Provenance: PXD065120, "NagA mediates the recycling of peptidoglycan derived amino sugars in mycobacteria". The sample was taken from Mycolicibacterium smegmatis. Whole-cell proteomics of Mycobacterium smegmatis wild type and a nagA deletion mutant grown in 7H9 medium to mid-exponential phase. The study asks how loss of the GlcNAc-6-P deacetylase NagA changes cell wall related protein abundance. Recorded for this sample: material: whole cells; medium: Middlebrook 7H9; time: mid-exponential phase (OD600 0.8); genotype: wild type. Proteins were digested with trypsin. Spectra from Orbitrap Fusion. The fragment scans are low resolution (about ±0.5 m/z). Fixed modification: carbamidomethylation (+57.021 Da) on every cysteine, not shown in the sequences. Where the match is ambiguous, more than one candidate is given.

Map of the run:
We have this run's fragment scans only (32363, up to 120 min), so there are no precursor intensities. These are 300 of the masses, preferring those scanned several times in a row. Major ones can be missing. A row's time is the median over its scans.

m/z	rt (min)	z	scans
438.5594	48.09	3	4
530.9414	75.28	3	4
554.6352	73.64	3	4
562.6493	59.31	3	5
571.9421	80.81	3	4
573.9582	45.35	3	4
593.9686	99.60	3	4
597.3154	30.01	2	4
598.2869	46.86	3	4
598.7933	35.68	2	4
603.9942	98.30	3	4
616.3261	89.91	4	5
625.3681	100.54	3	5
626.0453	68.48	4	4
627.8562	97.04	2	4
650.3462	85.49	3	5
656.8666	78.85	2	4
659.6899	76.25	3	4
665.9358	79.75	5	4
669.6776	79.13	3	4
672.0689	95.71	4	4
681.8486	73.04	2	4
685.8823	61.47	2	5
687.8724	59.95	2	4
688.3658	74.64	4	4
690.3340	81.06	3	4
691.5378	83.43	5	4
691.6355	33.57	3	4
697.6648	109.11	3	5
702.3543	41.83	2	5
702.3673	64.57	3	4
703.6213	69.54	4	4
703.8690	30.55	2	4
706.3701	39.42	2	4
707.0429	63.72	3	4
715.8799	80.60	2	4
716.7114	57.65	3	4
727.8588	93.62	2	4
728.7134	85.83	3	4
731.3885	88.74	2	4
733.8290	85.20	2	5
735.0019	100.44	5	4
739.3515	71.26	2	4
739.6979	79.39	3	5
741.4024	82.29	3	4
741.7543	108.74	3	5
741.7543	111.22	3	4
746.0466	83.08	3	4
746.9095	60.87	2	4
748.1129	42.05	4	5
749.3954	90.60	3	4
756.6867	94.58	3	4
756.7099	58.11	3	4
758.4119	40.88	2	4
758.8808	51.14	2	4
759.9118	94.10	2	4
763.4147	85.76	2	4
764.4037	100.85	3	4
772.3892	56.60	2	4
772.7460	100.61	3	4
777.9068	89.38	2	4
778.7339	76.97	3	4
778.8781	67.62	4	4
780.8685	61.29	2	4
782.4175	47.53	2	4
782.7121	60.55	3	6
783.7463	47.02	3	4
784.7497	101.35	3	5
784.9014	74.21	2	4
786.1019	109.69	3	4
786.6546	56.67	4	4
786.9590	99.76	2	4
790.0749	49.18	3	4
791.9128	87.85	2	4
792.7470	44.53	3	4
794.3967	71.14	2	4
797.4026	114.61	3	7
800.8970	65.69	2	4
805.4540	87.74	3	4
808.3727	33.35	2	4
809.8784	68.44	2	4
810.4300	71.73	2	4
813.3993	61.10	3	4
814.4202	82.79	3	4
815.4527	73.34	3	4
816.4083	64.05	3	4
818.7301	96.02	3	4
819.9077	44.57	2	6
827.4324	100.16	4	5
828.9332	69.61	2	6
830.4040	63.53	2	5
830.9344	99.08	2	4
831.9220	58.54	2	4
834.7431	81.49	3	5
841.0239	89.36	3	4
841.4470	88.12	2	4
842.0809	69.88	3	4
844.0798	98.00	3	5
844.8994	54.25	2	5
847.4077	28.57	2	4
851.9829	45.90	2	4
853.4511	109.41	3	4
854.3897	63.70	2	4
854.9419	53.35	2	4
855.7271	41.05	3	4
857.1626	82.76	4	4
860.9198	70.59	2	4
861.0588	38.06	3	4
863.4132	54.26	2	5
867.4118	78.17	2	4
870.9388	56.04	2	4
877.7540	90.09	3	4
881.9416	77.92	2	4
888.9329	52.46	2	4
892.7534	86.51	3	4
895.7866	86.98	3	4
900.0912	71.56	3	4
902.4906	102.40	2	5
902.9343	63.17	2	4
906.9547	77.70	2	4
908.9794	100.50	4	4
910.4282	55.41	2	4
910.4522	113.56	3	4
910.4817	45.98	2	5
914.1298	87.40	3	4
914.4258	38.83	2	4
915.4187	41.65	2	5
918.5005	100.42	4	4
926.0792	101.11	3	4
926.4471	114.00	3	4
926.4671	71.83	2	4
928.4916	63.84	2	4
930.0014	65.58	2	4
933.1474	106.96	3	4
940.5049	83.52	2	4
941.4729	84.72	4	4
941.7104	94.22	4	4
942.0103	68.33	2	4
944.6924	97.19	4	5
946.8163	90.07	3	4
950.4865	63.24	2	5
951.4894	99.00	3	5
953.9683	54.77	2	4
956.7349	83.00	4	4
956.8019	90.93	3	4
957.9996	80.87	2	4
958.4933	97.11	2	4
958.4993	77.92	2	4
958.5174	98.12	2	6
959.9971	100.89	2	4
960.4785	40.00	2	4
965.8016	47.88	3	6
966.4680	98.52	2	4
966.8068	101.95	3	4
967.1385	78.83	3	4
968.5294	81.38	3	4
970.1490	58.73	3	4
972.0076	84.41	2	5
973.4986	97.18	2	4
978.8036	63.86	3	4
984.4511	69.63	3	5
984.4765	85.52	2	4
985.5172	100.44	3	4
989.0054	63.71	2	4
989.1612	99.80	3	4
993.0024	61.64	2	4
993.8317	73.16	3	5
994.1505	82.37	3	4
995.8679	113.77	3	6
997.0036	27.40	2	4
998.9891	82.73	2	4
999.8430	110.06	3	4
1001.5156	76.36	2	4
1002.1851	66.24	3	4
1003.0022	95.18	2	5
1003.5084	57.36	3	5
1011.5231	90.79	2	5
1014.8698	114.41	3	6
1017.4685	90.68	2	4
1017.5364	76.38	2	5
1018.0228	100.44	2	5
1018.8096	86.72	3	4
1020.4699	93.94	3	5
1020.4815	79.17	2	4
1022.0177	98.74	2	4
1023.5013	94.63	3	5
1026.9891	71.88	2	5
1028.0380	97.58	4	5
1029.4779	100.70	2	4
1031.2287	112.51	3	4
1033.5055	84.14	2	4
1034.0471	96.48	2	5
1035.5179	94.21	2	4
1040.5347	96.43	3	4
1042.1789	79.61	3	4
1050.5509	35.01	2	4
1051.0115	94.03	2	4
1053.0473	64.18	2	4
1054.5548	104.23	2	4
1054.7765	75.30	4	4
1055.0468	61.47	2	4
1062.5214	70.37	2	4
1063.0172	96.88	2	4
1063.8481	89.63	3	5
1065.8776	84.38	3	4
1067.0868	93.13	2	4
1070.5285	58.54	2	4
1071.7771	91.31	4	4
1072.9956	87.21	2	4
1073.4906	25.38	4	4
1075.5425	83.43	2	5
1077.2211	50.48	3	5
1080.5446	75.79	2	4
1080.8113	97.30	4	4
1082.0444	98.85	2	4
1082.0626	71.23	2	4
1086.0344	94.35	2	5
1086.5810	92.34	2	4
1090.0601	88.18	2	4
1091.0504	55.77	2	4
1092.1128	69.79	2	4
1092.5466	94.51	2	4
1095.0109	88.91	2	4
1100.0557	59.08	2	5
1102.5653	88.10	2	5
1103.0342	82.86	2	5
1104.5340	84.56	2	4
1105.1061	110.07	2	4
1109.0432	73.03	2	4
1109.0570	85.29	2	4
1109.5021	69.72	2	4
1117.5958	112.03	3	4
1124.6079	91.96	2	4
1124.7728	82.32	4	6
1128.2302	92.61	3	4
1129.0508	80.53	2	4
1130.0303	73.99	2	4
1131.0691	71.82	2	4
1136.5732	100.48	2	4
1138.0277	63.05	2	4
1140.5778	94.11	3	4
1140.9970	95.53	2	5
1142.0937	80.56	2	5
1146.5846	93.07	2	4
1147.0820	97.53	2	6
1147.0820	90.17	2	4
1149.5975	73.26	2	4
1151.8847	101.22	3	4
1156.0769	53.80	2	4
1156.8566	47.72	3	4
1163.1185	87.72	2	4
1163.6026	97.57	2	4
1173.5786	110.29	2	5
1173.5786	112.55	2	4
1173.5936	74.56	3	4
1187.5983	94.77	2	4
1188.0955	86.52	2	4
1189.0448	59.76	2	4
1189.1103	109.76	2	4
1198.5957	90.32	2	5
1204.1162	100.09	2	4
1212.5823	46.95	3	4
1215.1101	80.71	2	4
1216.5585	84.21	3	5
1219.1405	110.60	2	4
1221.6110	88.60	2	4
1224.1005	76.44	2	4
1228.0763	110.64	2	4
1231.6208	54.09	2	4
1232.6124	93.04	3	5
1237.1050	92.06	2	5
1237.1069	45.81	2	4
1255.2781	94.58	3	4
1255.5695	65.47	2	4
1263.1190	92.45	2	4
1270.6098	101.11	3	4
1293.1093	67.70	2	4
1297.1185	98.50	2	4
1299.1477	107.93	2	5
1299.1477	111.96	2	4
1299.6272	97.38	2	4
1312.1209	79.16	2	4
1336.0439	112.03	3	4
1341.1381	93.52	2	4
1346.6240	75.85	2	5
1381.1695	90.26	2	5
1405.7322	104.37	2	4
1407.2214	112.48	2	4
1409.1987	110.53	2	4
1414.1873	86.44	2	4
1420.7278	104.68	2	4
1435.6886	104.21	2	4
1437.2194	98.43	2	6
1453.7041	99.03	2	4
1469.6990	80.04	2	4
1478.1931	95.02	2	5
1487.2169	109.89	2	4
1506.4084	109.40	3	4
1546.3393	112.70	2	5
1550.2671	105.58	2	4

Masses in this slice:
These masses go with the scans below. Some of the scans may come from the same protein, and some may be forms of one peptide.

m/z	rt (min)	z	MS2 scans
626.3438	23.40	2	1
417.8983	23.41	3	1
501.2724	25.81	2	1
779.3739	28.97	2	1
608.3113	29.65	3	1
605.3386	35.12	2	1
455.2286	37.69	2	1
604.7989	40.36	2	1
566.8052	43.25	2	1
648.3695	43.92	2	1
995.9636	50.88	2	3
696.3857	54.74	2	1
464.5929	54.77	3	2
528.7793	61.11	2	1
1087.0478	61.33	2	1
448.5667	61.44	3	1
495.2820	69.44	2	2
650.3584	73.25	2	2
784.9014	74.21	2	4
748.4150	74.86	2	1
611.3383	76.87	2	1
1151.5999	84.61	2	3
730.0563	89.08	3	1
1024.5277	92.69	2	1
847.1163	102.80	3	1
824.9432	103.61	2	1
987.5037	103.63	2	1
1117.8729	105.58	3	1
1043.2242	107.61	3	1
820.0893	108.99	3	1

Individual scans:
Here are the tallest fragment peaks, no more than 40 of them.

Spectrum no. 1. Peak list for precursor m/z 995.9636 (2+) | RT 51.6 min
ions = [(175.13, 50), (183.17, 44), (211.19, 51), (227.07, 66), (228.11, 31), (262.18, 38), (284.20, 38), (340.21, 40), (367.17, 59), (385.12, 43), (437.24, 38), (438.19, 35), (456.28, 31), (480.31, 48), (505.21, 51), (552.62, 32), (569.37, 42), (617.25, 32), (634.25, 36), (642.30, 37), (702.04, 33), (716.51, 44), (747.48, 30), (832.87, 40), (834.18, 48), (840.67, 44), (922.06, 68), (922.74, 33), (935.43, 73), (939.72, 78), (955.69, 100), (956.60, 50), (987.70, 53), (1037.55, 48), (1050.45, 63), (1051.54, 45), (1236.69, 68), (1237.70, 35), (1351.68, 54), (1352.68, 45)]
Call: LPEGTAADSVDTSLENESR - confident
Fragment assignments:
175.13 → y1+
183.17 → a2+
211.19 → b2+
262.18 → y2+
340.21 → b3+
480.31 → b5-H2O+
505.21 → y4+
569.37 → b6+
634.25 → y5+
747.48 → y6+ or y14++
935.43 → y8+
939.72 → y18++
1050.45 → y9+
1051.54 → y9+ iso1
1236.69 → y11+
1237.70 → y11+ iso1
1351.68 → y12+
1352.68 → y12+ iso1

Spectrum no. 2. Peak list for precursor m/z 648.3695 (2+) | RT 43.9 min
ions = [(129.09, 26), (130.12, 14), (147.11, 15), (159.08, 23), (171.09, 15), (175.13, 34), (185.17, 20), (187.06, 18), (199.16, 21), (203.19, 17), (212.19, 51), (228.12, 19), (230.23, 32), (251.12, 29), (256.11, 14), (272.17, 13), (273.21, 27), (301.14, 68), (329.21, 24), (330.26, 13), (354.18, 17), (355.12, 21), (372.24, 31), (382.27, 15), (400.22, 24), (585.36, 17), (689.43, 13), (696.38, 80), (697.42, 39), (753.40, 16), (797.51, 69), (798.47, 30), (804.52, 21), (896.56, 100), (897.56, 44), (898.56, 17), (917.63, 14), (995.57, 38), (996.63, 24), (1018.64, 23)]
Call: ATGAVVTPPEVVR - confident
Fragment assignments:
175.13 → y1+
212.19 → b3-H2O+
230.23 → b3+
256.11 → y2-H2O+
273.21 → a4+
301.14 → b4+
372.24 → a5+
382.27 → b5-H2O+
400.22 → b5+
696.38 → y6+
797.51 → y7+
798.47 → y7+ iso1
896.56 → y8+
897.56 → y8+ iso1
995.57 → y9+
996.63 → y9+ iso1

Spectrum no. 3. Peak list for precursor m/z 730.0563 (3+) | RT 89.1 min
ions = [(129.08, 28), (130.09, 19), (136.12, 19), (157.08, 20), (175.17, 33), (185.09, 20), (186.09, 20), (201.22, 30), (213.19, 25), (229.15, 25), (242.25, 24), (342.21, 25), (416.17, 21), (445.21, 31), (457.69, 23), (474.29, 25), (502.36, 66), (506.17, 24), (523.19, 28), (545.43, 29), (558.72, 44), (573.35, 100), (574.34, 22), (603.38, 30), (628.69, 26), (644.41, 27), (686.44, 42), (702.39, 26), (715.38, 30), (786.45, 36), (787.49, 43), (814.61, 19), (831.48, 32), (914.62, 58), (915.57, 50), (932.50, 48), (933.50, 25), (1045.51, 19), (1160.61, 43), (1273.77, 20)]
Call: RGFLEVETPMLQTLAGGAAAR - confident
Fragment assignments:
129.08 → a1+
157.08 → y1-H2O+
175.17 → y1+
229.15 → y2-NH3+
416.17 → b7++
445.21 → y5+
474.29 → b4+
502.36 → y6+
573.35 → y7+
574.34 → y7+ iso1
603.38 → b5+
686.44 → y8+
702.39 → b6+
787.49 → y9+
831.48 → b7+
914.62 → y18++
932.50 → b8+
933.50 → b8+ iso1
1160.61 → b10+
1273.77 → b11+

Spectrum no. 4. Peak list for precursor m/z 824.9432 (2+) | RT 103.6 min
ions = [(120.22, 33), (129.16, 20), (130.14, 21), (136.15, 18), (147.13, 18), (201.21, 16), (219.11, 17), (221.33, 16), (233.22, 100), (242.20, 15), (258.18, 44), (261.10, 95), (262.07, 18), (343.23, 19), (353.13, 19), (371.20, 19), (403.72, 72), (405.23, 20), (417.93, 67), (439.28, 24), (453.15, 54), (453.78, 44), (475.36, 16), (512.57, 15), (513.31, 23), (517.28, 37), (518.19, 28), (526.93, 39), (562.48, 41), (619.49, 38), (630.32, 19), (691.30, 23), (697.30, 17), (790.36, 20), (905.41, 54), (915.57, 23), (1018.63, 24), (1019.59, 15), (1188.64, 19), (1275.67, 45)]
Call: LFISGLLDVTDNVDK - confident
Fragment assignments:
120.22 → Imm-F
129.16 → y1-H2O+
130.14 → y1-NH3+
147.13 → y1+
233.22 → a2+
261.10 → b2+
262.07 → y2+
343.23 → y3-H2O+
453.15 → y8++
475.36 → y4+
691.30 → y6+
790.36 → y7+
905.41 → y8+
1018.63 → y9+
1019.59 → y9+ iso1
1188.64 → y11+
1275.67 → y12+

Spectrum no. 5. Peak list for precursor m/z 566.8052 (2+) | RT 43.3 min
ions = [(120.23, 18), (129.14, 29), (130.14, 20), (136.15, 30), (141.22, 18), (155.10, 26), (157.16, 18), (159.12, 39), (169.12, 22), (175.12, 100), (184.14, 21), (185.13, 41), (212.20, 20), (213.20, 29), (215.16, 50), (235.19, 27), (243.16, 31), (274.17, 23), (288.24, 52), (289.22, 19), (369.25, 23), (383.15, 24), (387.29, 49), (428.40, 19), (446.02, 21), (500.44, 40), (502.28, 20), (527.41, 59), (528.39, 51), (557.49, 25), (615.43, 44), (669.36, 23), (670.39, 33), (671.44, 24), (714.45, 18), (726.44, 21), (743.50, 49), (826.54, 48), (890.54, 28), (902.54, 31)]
Call: LEM(+15.99)QDILVR - confident
Fragment assignments:
157.16 → y1-H2O+
175.12 → y1+
215.16 → a2+
243.16 → b2+
274.17 → y2+
369.25 → y3-H2O+
387.29 → y3+
446.02 → y7++
500.44 → y4+
615.43 → y5+
726.44 → y6-NH3+
743.50 → y6+
890.54 → y7+

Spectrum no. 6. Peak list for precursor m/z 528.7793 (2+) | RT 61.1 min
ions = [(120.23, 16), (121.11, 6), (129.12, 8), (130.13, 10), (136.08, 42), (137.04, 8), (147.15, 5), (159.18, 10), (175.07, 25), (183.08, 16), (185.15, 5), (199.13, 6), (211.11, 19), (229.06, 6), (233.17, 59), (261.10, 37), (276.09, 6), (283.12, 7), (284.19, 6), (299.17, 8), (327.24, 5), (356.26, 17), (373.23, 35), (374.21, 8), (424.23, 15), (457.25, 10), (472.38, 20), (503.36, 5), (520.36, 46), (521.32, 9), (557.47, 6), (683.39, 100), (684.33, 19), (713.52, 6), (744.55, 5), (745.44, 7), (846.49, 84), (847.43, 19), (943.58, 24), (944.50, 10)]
Call: LPYYFPTR - confident
Fragment assignments:
120.23 → Imm-F
136.08 → Imm-Y
175.07 → y1+
183.08 → a2+
211.11 → b2+
261.10 → y4++
276.09 → y2+
356.26 → b3-H2O+ or y3-NH3+
373.23 → y3+
374.21 → b3+
472.38 → y7++
503.36 → y4-NH3+
683.39 → y5+
846.49 → y6+
847.43 → y6+ iso1
943.58 → y7+
944.50 → y7+ iso1

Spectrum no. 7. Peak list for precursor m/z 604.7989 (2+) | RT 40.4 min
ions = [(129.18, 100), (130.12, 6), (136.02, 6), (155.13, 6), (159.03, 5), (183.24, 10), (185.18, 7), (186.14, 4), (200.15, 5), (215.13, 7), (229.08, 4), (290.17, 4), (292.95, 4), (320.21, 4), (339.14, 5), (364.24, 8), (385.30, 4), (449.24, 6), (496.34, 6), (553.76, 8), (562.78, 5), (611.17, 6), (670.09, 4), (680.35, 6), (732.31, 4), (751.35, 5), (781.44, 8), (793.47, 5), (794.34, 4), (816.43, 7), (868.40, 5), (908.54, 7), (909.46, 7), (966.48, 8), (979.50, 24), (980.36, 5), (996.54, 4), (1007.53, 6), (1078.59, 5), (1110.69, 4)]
Call: ELGGAGIDYSAR - probable
Fragment assignments:
136.02 → Imm-Y
215.13 → a2+
229.08 → y2-NH3+
339.14 → b4-H2O+
496.34 → y4+
611.17 → y5+
781.44 → y7+
966.48 → y10+

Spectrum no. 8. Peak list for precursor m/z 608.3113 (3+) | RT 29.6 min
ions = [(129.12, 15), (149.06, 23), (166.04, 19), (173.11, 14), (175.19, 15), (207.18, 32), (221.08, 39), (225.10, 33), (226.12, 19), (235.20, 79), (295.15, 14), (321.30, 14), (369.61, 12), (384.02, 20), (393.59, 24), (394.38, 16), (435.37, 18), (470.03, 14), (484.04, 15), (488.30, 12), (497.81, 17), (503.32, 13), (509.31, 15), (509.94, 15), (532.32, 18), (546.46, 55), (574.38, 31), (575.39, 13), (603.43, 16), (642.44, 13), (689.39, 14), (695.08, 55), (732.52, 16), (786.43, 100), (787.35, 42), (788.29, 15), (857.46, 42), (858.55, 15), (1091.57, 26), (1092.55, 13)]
Call: ISPHPSIPHAPDAEAQR - confident
Fragment assignments:
173.11 → a2+
175.19 → y1+
435.37 → b4+
484.04 → b9++ or b14+++
497.81 → y9++
503.32 → y4+
509.31 → y14+++
532.32 → b5+
546.46 → y10++
574.38 → y5+
575.39 → y5+ iso1
689.39 → y6+
695.08 → y13++
732.52 → b7+
786.43 → y7+
787.35 → y7+ iso1
857.46 → y8+
858.55 → y8+ iso1
1091.57 → y10+
1092.55 → y10+ iso1

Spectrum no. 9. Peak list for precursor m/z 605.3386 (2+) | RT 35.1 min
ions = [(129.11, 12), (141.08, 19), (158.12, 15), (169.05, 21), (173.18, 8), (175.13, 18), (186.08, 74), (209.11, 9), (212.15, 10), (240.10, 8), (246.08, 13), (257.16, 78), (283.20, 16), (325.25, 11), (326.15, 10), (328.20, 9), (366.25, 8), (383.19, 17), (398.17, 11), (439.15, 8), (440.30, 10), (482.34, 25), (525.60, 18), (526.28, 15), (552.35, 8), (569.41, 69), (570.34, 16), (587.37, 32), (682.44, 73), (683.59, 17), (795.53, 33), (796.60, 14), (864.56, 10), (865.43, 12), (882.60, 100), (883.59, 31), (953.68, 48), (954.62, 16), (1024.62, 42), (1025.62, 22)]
Call: ANAASLLSVHAR - confident
Fragment assignments:
158.12 → a2+ or y1-NH3+
169.05 → b2-NH3+
175.13 → y1+
186.08 → b2+
240.10 → b3-NH3+
246.08 → y2+
257.16 → b3+
328.20 → b4+
366.25 → y3-NH3+
383.19 → y3+
398.17 → b5-NH3+
482.34 → y4+
552.35 → y5-NH3+
569.41 → y5+
570.34 → y5+ iso1
682.44 → y6+
683.59 → y6+ iso1
795.53 → y7+
796.60 → y7+ iso1
864.56 → y8-H2O+
865.43 → y8-NH3+
882.60 → y8+
883.59 → y8+ iso1
953.68 → y9+
954.62 → y9+ iso1
1024.62 → y10+
1025.62 → y10+ iso1

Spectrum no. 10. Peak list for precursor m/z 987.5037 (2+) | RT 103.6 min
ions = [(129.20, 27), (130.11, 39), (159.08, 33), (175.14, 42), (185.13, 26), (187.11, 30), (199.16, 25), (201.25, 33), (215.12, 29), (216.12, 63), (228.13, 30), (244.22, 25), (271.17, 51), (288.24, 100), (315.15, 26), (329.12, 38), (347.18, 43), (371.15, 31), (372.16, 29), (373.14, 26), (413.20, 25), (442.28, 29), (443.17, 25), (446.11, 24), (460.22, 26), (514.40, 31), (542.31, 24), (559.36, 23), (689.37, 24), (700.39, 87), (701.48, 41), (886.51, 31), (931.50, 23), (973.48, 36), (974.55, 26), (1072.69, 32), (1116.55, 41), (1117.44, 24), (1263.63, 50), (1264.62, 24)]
Call: SAGMIVVEDVSWPVTDLR - confident
Fragment assignments:
175.14 → y1+
216.12 → b3+
271.17 → y2-NH3+
288.24 → y2+
329.12 → b4-H2O+
347.18 → b4+
442.28 → b5-H2O+
460.22 → b5+
542.31 → b6-NH3+
559.36 → b6+
700.39 → y6+
701.48 → y6+ iso1
886.51 → y7+
973.48 → y8+
974.55 → y8+ iso1
1072.69 → y9+

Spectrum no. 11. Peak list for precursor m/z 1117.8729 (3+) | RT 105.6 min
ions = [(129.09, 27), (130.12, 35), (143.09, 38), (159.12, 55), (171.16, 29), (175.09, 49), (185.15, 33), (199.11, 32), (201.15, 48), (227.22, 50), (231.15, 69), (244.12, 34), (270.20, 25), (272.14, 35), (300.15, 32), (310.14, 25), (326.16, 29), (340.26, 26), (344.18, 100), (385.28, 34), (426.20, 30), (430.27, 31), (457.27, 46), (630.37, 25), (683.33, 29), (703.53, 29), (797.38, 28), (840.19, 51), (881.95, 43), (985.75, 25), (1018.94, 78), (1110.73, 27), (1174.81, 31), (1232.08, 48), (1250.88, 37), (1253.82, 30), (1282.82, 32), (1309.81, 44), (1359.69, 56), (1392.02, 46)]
Call: TELLLSMTDEVGELVLADNRDQNDLM(+15.99)GTSR - probable
Fragment assignments:
175.09 → y1+
231.15 → b2+
326.16 → b3-H2O+
344.18 → b3+
457.27 → b4+
1174.81 → y21++
1232.08 → y22++
1282.82 → y23++
1392.02 → y25++

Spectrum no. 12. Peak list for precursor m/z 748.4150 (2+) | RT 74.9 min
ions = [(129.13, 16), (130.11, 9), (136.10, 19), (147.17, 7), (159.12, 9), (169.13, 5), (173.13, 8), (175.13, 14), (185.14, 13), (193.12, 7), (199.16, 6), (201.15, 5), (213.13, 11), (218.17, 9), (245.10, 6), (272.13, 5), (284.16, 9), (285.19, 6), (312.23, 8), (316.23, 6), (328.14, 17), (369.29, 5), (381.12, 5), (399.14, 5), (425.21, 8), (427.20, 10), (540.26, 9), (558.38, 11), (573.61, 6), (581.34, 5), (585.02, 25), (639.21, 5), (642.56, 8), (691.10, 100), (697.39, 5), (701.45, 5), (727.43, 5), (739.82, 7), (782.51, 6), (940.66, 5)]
Call: DPDVLVLADLNRR - confident
Fragment assignments:
175.13 → y1+
185.14 → a2+
213.13 → b2+
328.14 → b3+
399.14 → a4+
427.20 → b4+
540.26 → b5+
558.38 → y4+
585.02 → y10++
639.21 → b6+
642.56 → y11++
691.10 → y12++
727.43 → y6-NH3+

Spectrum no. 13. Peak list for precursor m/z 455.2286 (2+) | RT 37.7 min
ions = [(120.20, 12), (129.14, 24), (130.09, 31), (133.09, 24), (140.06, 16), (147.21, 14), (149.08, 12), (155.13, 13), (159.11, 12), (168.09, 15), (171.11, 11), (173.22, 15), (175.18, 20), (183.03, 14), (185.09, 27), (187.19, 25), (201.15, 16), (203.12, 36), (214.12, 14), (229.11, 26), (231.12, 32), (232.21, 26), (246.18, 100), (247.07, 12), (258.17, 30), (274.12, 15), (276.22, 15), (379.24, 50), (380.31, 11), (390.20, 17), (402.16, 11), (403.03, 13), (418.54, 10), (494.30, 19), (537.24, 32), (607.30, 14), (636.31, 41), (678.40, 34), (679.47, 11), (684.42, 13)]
Call: CLVGGFEK - likely
Fragment assignments:
120.20 → Imm-F
129.14 → y1-H2O+
130.09 → y1-NH3+
133.09 → a1+
147.21 → y1+
246.18 → a2+
258.17 → y2-H2O+
274.12 → b2+
276.22 → y2+
537.24 → y5+
636.31 → y6+

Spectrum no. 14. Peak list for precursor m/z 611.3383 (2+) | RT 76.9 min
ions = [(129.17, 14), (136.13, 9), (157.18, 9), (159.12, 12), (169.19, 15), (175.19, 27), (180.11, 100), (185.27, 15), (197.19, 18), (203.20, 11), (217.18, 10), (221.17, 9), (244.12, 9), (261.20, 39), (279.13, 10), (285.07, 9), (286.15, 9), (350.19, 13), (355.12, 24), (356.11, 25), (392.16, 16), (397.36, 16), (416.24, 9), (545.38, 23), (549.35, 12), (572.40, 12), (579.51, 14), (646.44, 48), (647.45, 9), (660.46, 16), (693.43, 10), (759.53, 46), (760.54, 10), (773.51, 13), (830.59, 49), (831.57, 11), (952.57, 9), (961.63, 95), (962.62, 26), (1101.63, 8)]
Call: LM(+15.99)MALTGLSIR - confident
Fragment assignments:
157.18 → y1-H2O+
175.19 → y1+
244.12 → b2-NH3+
261.20 → b2+
392.16 → b3+
545.38 → y5+
646.44 → y6+
647.45 → y6+ iso1
759.53 → y7+
760.54 → y7+ iso1
830.59 → y8+
831.57 → y8+ iso1
961.63 → y9+
962.62 → y9+ iso1

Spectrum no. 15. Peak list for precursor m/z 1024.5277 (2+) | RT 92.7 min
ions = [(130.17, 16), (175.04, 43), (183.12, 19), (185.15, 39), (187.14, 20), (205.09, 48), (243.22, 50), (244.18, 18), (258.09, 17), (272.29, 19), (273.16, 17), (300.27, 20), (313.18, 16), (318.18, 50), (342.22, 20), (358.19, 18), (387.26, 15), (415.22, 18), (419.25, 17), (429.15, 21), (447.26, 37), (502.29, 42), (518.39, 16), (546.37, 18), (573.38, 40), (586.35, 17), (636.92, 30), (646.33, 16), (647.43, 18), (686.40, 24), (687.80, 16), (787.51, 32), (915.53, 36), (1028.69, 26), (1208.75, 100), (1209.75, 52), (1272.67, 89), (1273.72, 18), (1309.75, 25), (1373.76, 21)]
Against scan 3, this peptide measures about 140.11 Da lighter. The peaks in common include scan 3's y1+, y6+, y7+, y8+ and y9+.
Call: GFLEVETPM(+15.99)LQTLAGGAAAR - confident
Fragment assignments:
175.04 → y1+
187.14 → b2-H2O+
205.09 → b2+
300.27 → b3-H2O+ or y3-NH3+
318.18 → b3+
419.25 → a4+
429.15 → b4-H2O+
447.26 → b4+
502.29 → y6+
518.39 → a5+
546.37 → b5+
573.38 → y7+
636.92 → y13++
647.43 → a6+
686.40 → y8+
787.51 → y9+
915.53 → y10+
1028.69 → y11+
1272.67 → y13+
1273.72 → y13+ iso1
1373.76 → y14+

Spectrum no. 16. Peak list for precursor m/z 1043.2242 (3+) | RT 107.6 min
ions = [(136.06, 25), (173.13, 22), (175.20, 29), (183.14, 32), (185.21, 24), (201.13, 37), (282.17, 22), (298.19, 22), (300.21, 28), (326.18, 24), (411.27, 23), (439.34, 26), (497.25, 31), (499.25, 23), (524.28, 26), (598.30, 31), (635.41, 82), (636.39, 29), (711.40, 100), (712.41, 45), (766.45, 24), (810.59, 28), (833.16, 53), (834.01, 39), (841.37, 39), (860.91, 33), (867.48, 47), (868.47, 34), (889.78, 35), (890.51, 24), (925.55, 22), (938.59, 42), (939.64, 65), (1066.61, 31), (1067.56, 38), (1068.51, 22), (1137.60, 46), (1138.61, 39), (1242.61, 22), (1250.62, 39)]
Call: LRNDVLPPLTDSDDLLVLAQATMPSYLR picked at isotope +1 - confident
Fragment assignments:
136.06 → Imm-Y
175.20 → y1+
499.25 → b4+
598.30 → b5+
635.41 → y5+
636.39 → y5+ iso1
711.40 → b6+
712.41 → b6+ iso1
766.45 → y6+
833.16 → b15++
867.48 → y7+
889.78 → b16++
938.59 → y8+
1066.61 → y9+
1137.60 → y10+
1138.61 → y10+ iso1
1250.62 → y11+

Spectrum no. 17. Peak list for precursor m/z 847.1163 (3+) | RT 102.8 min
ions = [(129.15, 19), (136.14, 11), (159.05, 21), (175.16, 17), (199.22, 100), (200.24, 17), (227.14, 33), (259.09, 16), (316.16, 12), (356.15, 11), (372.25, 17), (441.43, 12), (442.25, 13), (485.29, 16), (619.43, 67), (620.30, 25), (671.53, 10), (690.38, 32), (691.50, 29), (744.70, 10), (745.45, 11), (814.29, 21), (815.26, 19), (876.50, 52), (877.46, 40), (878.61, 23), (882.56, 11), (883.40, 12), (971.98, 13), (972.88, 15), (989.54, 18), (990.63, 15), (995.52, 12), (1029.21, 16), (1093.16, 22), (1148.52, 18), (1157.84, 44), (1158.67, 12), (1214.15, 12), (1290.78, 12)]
Call: LIEELWEHTVGDKLWAPTFVR - confident
Fragment assignments:
159.05 → Imm-W
175.16 → y1+
199.22 → a2+
227.14 → b2+
356.15 → b3+
485.29 → b4+
619.43 → y5+
620.30 → y5+ iso1
690.38 → y6+
745.45 → y13++
814.29 → y14++
876.50 → y7+
971.98 → y16++
989.54 → y8+

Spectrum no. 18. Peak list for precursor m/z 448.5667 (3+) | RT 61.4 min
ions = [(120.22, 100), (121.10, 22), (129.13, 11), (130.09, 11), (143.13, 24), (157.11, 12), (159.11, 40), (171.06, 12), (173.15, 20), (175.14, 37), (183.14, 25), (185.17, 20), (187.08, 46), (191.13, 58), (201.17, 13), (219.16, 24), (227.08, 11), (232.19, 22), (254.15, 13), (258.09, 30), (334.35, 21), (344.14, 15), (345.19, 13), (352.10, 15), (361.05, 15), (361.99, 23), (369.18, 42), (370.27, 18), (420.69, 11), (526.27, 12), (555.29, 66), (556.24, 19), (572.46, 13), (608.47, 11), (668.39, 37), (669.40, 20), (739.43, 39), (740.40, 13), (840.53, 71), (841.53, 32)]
Call: FADAVTAIWHGR - confident
Fragment assignments:
120.22 → Imm-F
157.11 → y1-H2O+
159.11 → Imm-W
175.14 → y1+
185.17 → y3++
191.13 → a2+
201.17 → b2-H2O+
219.16 → b2+
232.19 → y2+
369.18 → y3+
420.69 → y7++
555.29 → y4+
556.24 → y4+ iso1
668.39 → y5+
669.40 → y5+ iso1
739.43 → y6+
740.40 → y6+ iso1
840.53 → y7+
841.53 → y7+ iso1

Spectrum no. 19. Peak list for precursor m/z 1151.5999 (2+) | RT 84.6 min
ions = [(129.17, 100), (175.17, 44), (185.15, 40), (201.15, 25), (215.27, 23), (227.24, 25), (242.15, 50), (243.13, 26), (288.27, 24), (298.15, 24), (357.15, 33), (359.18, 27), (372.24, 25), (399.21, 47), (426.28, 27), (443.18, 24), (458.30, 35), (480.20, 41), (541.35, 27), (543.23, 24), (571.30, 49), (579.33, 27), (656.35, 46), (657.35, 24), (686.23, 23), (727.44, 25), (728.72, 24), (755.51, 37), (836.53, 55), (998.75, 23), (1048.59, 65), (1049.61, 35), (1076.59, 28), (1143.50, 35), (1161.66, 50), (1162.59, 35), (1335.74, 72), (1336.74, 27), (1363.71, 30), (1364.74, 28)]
Call: LALKDDVLASDLPDQEVFASR - confident
Fragment assignments:
175.17 → y1+
185.15 → b2+
298.15 → b3+
426.28 → b4+
480.20 → y4+
541.35 → b5+
571.30 → b11++
579.33 → y5+
656.35 → b6+
657.35 → b6+ iso1
727.44 → a7+
755.51 → b7+
836.53 → y7+
1048.59 → y9+
1049.61 → y9+ iso1
1161.66 → y10+
1162.59 → y10+ iso1
1363.71 → y12+
1364.74 → y12+ iso1

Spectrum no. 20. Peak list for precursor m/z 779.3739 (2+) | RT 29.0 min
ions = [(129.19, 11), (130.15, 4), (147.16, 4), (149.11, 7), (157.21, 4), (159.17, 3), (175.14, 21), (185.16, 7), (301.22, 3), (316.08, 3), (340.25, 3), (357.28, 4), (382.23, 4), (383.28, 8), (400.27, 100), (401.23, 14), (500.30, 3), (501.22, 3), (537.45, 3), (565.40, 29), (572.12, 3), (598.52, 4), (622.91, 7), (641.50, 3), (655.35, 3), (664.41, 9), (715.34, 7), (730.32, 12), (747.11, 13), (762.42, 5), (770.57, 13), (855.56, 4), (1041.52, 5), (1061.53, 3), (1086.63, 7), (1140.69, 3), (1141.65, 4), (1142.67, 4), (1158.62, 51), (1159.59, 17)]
Call: LAEDAWNSRDPQR - confident
Fragment assignments:
159.17 → Imm-W
175.14 → y1+
185.16 → b2+
382.23 → y3-H2O+
383.28 → y3-NH3+
400.27 → y3+
500.30 → b5+
565.40 → y9++
622.91 → y10++
770.57 → precursor-H2O++
855.56 → y7-NH3+
1041.52 → y8-NH3+
1140.69 → b10-H2O+
1141.65 → b10-NH3+
1158.62 → b10+
1159.59 → b10+ iso1

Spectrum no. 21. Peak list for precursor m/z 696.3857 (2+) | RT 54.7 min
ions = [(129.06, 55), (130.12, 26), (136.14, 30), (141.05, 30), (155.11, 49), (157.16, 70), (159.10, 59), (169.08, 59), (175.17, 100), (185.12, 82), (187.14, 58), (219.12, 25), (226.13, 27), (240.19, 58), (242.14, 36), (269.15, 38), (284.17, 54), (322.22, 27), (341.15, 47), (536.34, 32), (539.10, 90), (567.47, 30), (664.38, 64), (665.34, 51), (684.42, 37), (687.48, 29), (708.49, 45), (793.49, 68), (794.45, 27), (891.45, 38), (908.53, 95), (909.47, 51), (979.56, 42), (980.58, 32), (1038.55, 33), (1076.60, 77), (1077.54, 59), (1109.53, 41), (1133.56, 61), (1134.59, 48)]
Call: LAIRDDIYGSLR - probable
Fragment assignments:
136.14 → Imm-Y
157.16 → a2+ or y1-H2O+
175.17 → y1+
185.12 → b2+
684.42 → b6+
687.48 → precursor-H2O++
708.49 → y6+

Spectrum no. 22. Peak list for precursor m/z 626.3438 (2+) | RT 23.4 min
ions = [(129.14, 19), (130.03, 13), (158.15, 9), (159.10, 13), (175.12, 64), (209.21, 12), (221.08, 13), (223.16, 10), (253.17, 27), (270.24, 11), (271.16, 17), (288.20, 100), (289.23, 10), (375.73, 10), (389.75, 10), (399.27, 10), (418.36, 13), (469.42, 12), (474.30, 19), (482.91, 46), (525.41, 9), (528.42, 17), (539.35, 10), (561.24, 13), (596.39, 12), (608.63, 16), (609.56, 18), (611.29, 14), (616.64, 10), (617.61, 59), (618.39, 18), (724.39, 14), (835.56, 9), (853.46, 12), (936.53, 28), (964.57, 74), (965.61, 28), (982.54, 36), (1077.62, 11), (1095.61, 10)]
Call: LREELHGEIR - confident
Fragment assignments:
158.15 → y1-NH3+
175.12 → y1+
253.17 → b2-NH3+
270.24 → b2+
271.16 → y2-NH3+
288.20 → y2+
389.75 → b6++
399.27 → b3+
418.36 → b7++ or y7-H2O++
474.30 → y4+
482.91 → b8++ or y8-H2O++
528.42 → b4+
539.35 → b9++
611.29 → y5+
617.61 → precursor-H2O++
724.39 → y6+
835.56 → b7+
853.46 → y7+
936.53 → a8+
964.57 → b8+
965.61 → b8+ iso1
982.54 → y8+
1077.62 → b9+

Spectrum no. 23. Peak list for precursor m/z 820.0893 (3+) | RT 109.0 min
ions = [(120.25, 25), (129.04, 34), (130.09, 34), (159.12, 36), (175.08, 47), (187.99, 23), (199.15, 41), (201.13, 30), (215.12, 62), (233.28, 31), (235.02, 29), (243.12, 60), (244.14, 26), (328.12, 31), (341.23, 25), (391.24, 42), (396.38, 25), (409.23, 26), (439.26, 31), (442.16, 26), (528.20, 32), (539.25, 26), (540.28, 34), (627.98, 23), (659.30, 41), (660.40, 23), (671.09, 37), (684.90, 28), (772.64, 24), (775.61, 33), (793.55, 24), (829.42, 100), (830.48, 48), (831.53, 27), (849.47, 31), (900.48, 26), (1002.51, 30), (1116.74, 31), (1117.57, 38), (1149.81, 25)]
Call: EIITTMLVNDLVDTAGISYAYR - probable
Fragment assignments:
175.08 → y1+
215.12 → a2+
243.12 → b2+
328.12 → a3+
391.24 → y3-H2O+
409.23 → y3+
439.26 → b4-H2O+
540.28 → b5-H2O+
659.30 → y5+
660.40 → y5+ iso1
829.42 → y7+
830.48 → y7+ iso1
900.48 → y8+

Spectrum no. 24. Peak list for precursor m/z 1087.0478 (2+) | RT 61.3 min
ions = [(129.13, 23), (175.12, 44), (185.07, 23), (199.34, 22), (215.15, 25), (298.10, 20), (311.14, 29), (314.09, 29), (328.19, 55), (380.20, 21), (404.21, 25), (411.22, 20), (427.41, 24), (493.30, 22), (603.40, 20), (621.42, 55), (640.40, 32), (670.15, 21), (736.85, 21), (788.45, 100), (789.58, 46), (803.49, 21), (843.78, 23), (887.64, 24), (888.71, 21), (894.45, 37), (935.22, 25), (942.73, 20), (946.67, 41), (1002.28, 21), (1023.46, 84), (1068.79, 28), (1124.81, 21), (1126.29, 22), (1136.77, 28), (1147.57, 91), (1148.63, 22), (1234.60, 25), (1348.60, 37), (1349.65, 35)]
Call: IDVVVNNAGGSPYVPASEASAR - probable
Fragment assignments:
175.12 → y1+
311.14 → b3-NH3+
328.19 → b3+
404.21 → y4+
427.41 → b4+
640.40 → b6+
788.45 → y8+
789.58 → y8+ iso1
887.64 → y9+
1147.57 → y11+
1148.63 → y11+ iso1
1234.60 → y12+
1348.60 → y14+
1349.65 → y14+ iso1

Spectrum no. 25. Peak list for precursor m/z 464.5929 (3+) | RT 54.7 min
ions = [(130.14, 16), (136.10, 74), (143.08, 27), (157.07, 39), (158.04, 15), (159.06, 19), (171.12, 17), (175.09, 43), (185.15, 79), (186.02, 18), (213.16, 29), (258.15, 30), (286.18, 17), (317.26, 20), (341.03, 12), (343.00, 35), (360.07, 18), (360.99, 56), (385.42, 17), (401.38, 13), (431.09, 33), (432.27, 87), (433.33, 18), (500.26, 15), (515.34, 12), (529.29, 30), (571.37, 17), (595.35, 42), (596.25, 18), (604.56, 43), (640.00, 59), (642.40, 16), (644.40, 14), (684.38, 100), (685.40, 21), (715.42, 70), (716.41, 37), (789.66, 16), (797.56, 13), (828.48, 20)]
The same neutral mass as scan 21, at another charge and at about the same time. Shared peaks include that scan's b2+, b6+ and y1+.
Call: LAIRDDIYGSLR - confident
Fragment assignments:
136.10 → Imm-Y
157.07 → y1-H2O+ or a2+
175.09 → y1+
185.15 → b2+
343.00 → b6++
432.27 → y4+
433.33 → y4+ iso1
500.26 → b9-H2O++
595.35 → y5+
596.25 → y5+ iso1
604.56 → y10++
640.00 → y11++
684.38 → b6+
685.40 → b6+ iso1
797.56 → b7+

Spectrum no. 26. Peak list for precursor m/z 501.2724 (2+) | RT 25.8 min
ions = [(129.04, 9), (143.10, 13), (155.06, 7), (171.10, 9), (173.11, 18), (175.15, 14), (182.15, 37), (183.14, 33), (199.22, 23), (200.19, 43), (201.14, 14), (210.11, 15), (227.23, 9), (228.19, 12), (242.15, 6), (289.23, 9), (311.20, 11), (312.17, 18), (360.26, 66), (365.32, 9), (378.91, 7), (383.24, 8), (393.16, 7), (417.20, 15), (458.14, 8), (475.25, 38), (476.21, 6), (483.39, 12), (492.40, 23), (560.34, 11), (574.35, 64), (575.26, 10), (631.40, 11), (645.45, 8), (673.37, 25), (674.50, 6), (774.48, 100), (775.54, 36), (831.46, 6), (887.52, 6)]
Call: QVTVVDAGGR - confident
Fragment assignments:
175.15 → y1+
200.19 → a2+
210.11 → b2-H2O+
228.19 → b2+
289.23 → y3+
311.20 → b3-H2O+
312.17 → b3-NH3+
360.26 → y4+
378.91 → y8-H2O++
458.14 → y5-NH3+
475.25 → y5+
476.21 → y5+ iso1
492.40 → precursor-H2O++
574.35 → y6+
575.26 → y6+ iso1
673.37 → y7+
674.50 → y7+ iso1
774.48 → y8+
775.54 → y8+ iso1

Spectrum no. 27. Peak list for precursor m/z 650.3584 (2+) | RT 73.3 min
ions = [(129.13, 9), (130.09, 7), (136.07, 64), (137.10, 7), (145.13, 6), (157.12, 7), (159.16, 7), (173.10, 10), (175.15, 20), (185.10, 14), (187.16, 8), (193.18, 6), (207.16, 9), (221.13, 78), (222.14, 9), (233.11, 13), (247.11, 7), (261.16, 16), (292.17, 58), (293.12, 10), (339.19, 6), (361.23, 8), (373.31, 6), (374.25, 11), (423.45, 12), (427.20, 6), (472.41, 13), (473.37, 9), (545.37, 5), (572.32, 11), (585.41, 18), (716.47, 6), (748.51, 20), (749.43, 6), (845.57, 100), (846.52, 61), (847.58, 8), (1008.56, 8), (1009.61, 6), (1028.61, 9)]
Call: YGAYPYIVVVR - confident
Fragment assignments:
157.12 → y1-H2O+
175.15 → y1+
193.18 → a2+
221.13 → b2+
292.17 → b3+
373.31 → y3+
423.45 → y7++
427.20 → a4+
472.41 → y4+
585.41 → y5+
748.51 → y6+
749.43 → y6+ iso1
845.57 → y7+
846.52 → y7+ iso1
1008.56 → y8+ or b9-H2O+

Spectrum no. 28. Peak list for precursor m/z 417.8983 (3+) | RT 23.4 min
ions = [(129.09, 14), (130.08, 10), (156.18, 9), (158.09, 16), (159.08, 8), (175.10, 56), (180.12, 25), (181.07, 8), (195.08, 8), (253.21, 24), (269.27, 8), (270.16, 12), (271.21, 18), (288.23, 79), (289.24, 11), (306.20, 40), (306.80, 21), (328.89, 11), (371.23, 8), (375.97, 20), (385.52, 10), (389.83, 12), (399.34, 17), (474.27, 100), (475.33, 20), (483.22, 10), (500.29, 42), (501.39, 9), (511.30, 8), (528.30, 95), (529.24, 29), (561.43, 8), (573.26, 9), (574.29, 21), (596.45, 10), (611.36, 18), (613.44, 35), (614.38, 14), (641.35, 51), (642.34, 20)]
Same neutral mass as scan 22, at another charge and at about the same time. The peaks in common include scan 22's b2+, b4+, b6++, y1+, y2+, y4+ and y5+.
Call: LREELHGEIR - confident
Fragment assignments:
158.09 → y1-NH3+
175.10 → y1+
253.21 → b2-NH3+
270.16 → b2+
271.21 → y2-NH3+
288.23 → y2+
306.20 → y5++
371.23 → a3+
389.83 → b6++
399.34 → b3+ or y3-H2O+
474.27 → y4+
475.33 → y4+ iso1
500.29 → a4+
511.30 → b4-NH3+
528.30 → b4+
529.24 → b4+ iso1
611.36 → y5+
641.35 → b5+
642.34 → b5+ iso1

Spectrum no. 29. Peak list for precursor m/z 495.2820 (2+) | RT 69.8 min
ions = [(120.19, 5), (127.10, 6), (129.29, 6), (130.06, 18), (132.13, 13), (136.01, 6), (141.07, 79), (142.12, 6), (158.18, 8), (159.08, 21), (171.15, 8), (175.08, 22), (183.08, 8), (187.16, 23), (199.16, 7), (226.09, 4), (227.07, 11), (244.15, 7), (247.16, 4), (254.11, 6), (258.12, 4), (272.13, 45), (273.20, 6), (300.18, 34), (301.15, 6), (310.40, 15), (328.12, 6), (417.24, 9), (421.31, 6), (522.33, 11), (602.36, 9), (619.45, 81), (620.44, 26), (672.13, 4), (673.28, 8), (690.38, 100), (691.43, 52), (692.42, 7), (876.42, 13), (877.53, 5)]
Relative to scan 17, the neutral mass is about 1549.78 Da lighter. The peaks in common include scan 17's y1+, y5+, y6+ and y7+.
Call: LWAPTFVR - confident
Fragment assignments:
120.19 → Imm-F
158.18 → y1-NH3+
159.08 → Imm-W
175.08 → y1+
272.13 → a2+
300.18 → b2+
310.40 → y5++
421.31 → y3+
522.33 → y4+
602.36 → y5-NH3+
619.45 → y5+
620.44 → y5+ iso1
673.28 → y6-NH3+
690.38 → y6+
691.43 → y6+ iso1
876.42 → y7+
877.53 → y7+ iso1

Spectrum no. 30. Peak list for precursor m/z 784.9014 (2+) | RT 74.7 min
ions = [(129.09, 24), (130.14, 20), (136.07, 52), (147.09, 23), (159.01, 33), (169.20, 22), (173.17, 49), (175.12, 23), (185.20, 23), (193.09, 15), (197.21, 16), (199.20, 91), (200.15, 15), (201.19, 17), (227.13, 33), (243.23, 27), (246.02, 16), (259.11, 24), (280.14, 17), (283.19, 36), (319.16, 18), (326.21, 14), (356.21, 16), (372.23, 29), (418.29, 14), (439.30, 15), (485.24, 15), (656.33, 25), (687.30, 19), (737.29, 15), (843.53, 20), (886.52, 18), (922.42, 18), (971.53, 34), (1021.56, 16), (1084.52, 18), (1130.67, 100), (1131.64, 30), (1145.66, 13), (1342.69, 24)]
Compared with scan 17, this peptide measures about 970.54 Da lighter. Shared peaks include that scan's b2+, b3+ and b4+.
Call: LIEELWEHTVGDK - confident
Fragment assignments:
129.09 → y1-H2O+
147.09 → y1+
159.01 → Imm-W
199.20 → a2+
227.13 → b2+
319.16 → y3+
356.21 → b3+
418.29 → y4+
485.24 → b4+
656.33 → y6+
971.53 → y8+
1084.52 → y9+
1342.69 → y11+

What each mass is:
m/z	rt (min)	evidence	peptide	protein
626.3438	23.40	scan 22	LREELHGEIR	gdh
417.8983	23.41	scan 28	LREELHGEIR	gdh
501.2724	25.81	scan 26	QVTVVDAGGR	Fimbrial assembly protein FimA (A0QT18)
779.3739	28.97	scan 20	LAEDAWNSRDPQR	Response regulator receiver domain protein (I7FUF6)
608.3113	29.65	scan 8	ISPHPSIPHAPDAEAQR	gdh
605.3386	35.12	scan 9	ANAASLLSVHAR	gdh
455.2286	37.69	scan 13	CLVGGFEK (uncertain)	lysS, if the peptide is right
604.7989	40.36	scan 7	ELGGAGIDYSAR	gdh
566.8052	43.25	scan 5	LEM(+15.99)QDILVR	gdh
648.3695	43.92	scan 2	ATGAVVTPPEVVR	gdh
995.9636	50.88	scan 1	LPEGTAADSVDTSLENESR	gdh
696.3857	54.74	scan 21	LAIRDDIYGSLR	gdh
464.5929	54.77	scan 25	LAIRDDIYGSLR	gdh
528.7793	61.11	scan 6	LPYYFPTR	gdh
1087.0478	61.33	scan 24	IDVVVNNAGGSPYVPASEASAR	Short-chain dehydrogenase/reductase SDR (I7G9K9)
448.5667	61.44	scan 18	FADAVTAIWHGR	gdh
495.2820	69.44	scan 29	LWAPTFVR	lysS
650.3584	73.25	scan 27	YGAYPYIVVVR	gdh
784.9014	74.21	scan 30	LIEELWEHTVGDK	lysS
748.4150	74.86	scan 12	DPDVLVLADLNRR	ABC Fe3+-siderophores transporter, periplasmic binding protein (A0R0Z4)
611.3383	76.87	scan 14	LM(+15.99)MALTGLSIR	lysS
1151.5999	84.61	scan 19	LALKDDVLASDLPDQEVFASR	gdh
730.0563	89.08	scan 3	RGFLEVETPMLQTLAGGAAAR	lysS
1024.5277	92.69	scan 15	GFLEVETPM(+15.99)LQTLAGGAAAR	lysS
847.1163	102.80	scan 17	LIEELWEHTVGDKLWAPTFVR	lysS
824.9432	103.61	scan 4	LFISGLLDVTDNVDK	gdh
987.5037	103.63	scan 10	SAGMIVVEDVSWPVTDLR	Fimbrial assembly protein FimA (A0QT18)
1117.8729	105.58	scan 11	TELLLSMTDEVGELVLADNRDQNDLM(+15.99)GTSR	gdh
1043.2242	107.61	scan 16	LRNDVLPPLTDSDDLLVLAQATMPSYLR picked at isotope +1	gdh
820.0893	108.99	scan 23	EIITTMLVNDLVDTAGISYAYR	gdh

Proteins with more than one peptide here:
- Scans 1, 2, 4, 5, 6, 7, 8, 9, 11, 16, 18, 19, 21, 22, 23, 25, 27 and 28: 16 peptides of NAD-specific glutamate dehydrogenase (gdh, A0R1C2). These scans cover residues 240-278, 398-418, 433-451, 579-595, 601-612, 848-875, 1172-1213, 1261-1299, 1306-1327 and 1511-1522 of its 1594 residues.
- Scans 3, 14, 15, 17, 29 and 30: 6 peptides of Lysine--tRNA ligase (lysS, A0R577). These scans cover residues 201-221, 373-393 and 484-494 of its 507 residues. Scan 13 may belong here too.
- Scans 10 and 26: 2 peptides of Fimbrial assembly protein FimA (MSMEG_1680, A0QT18). These scans cover residues 82-91 and 163-180 of its 224 residues.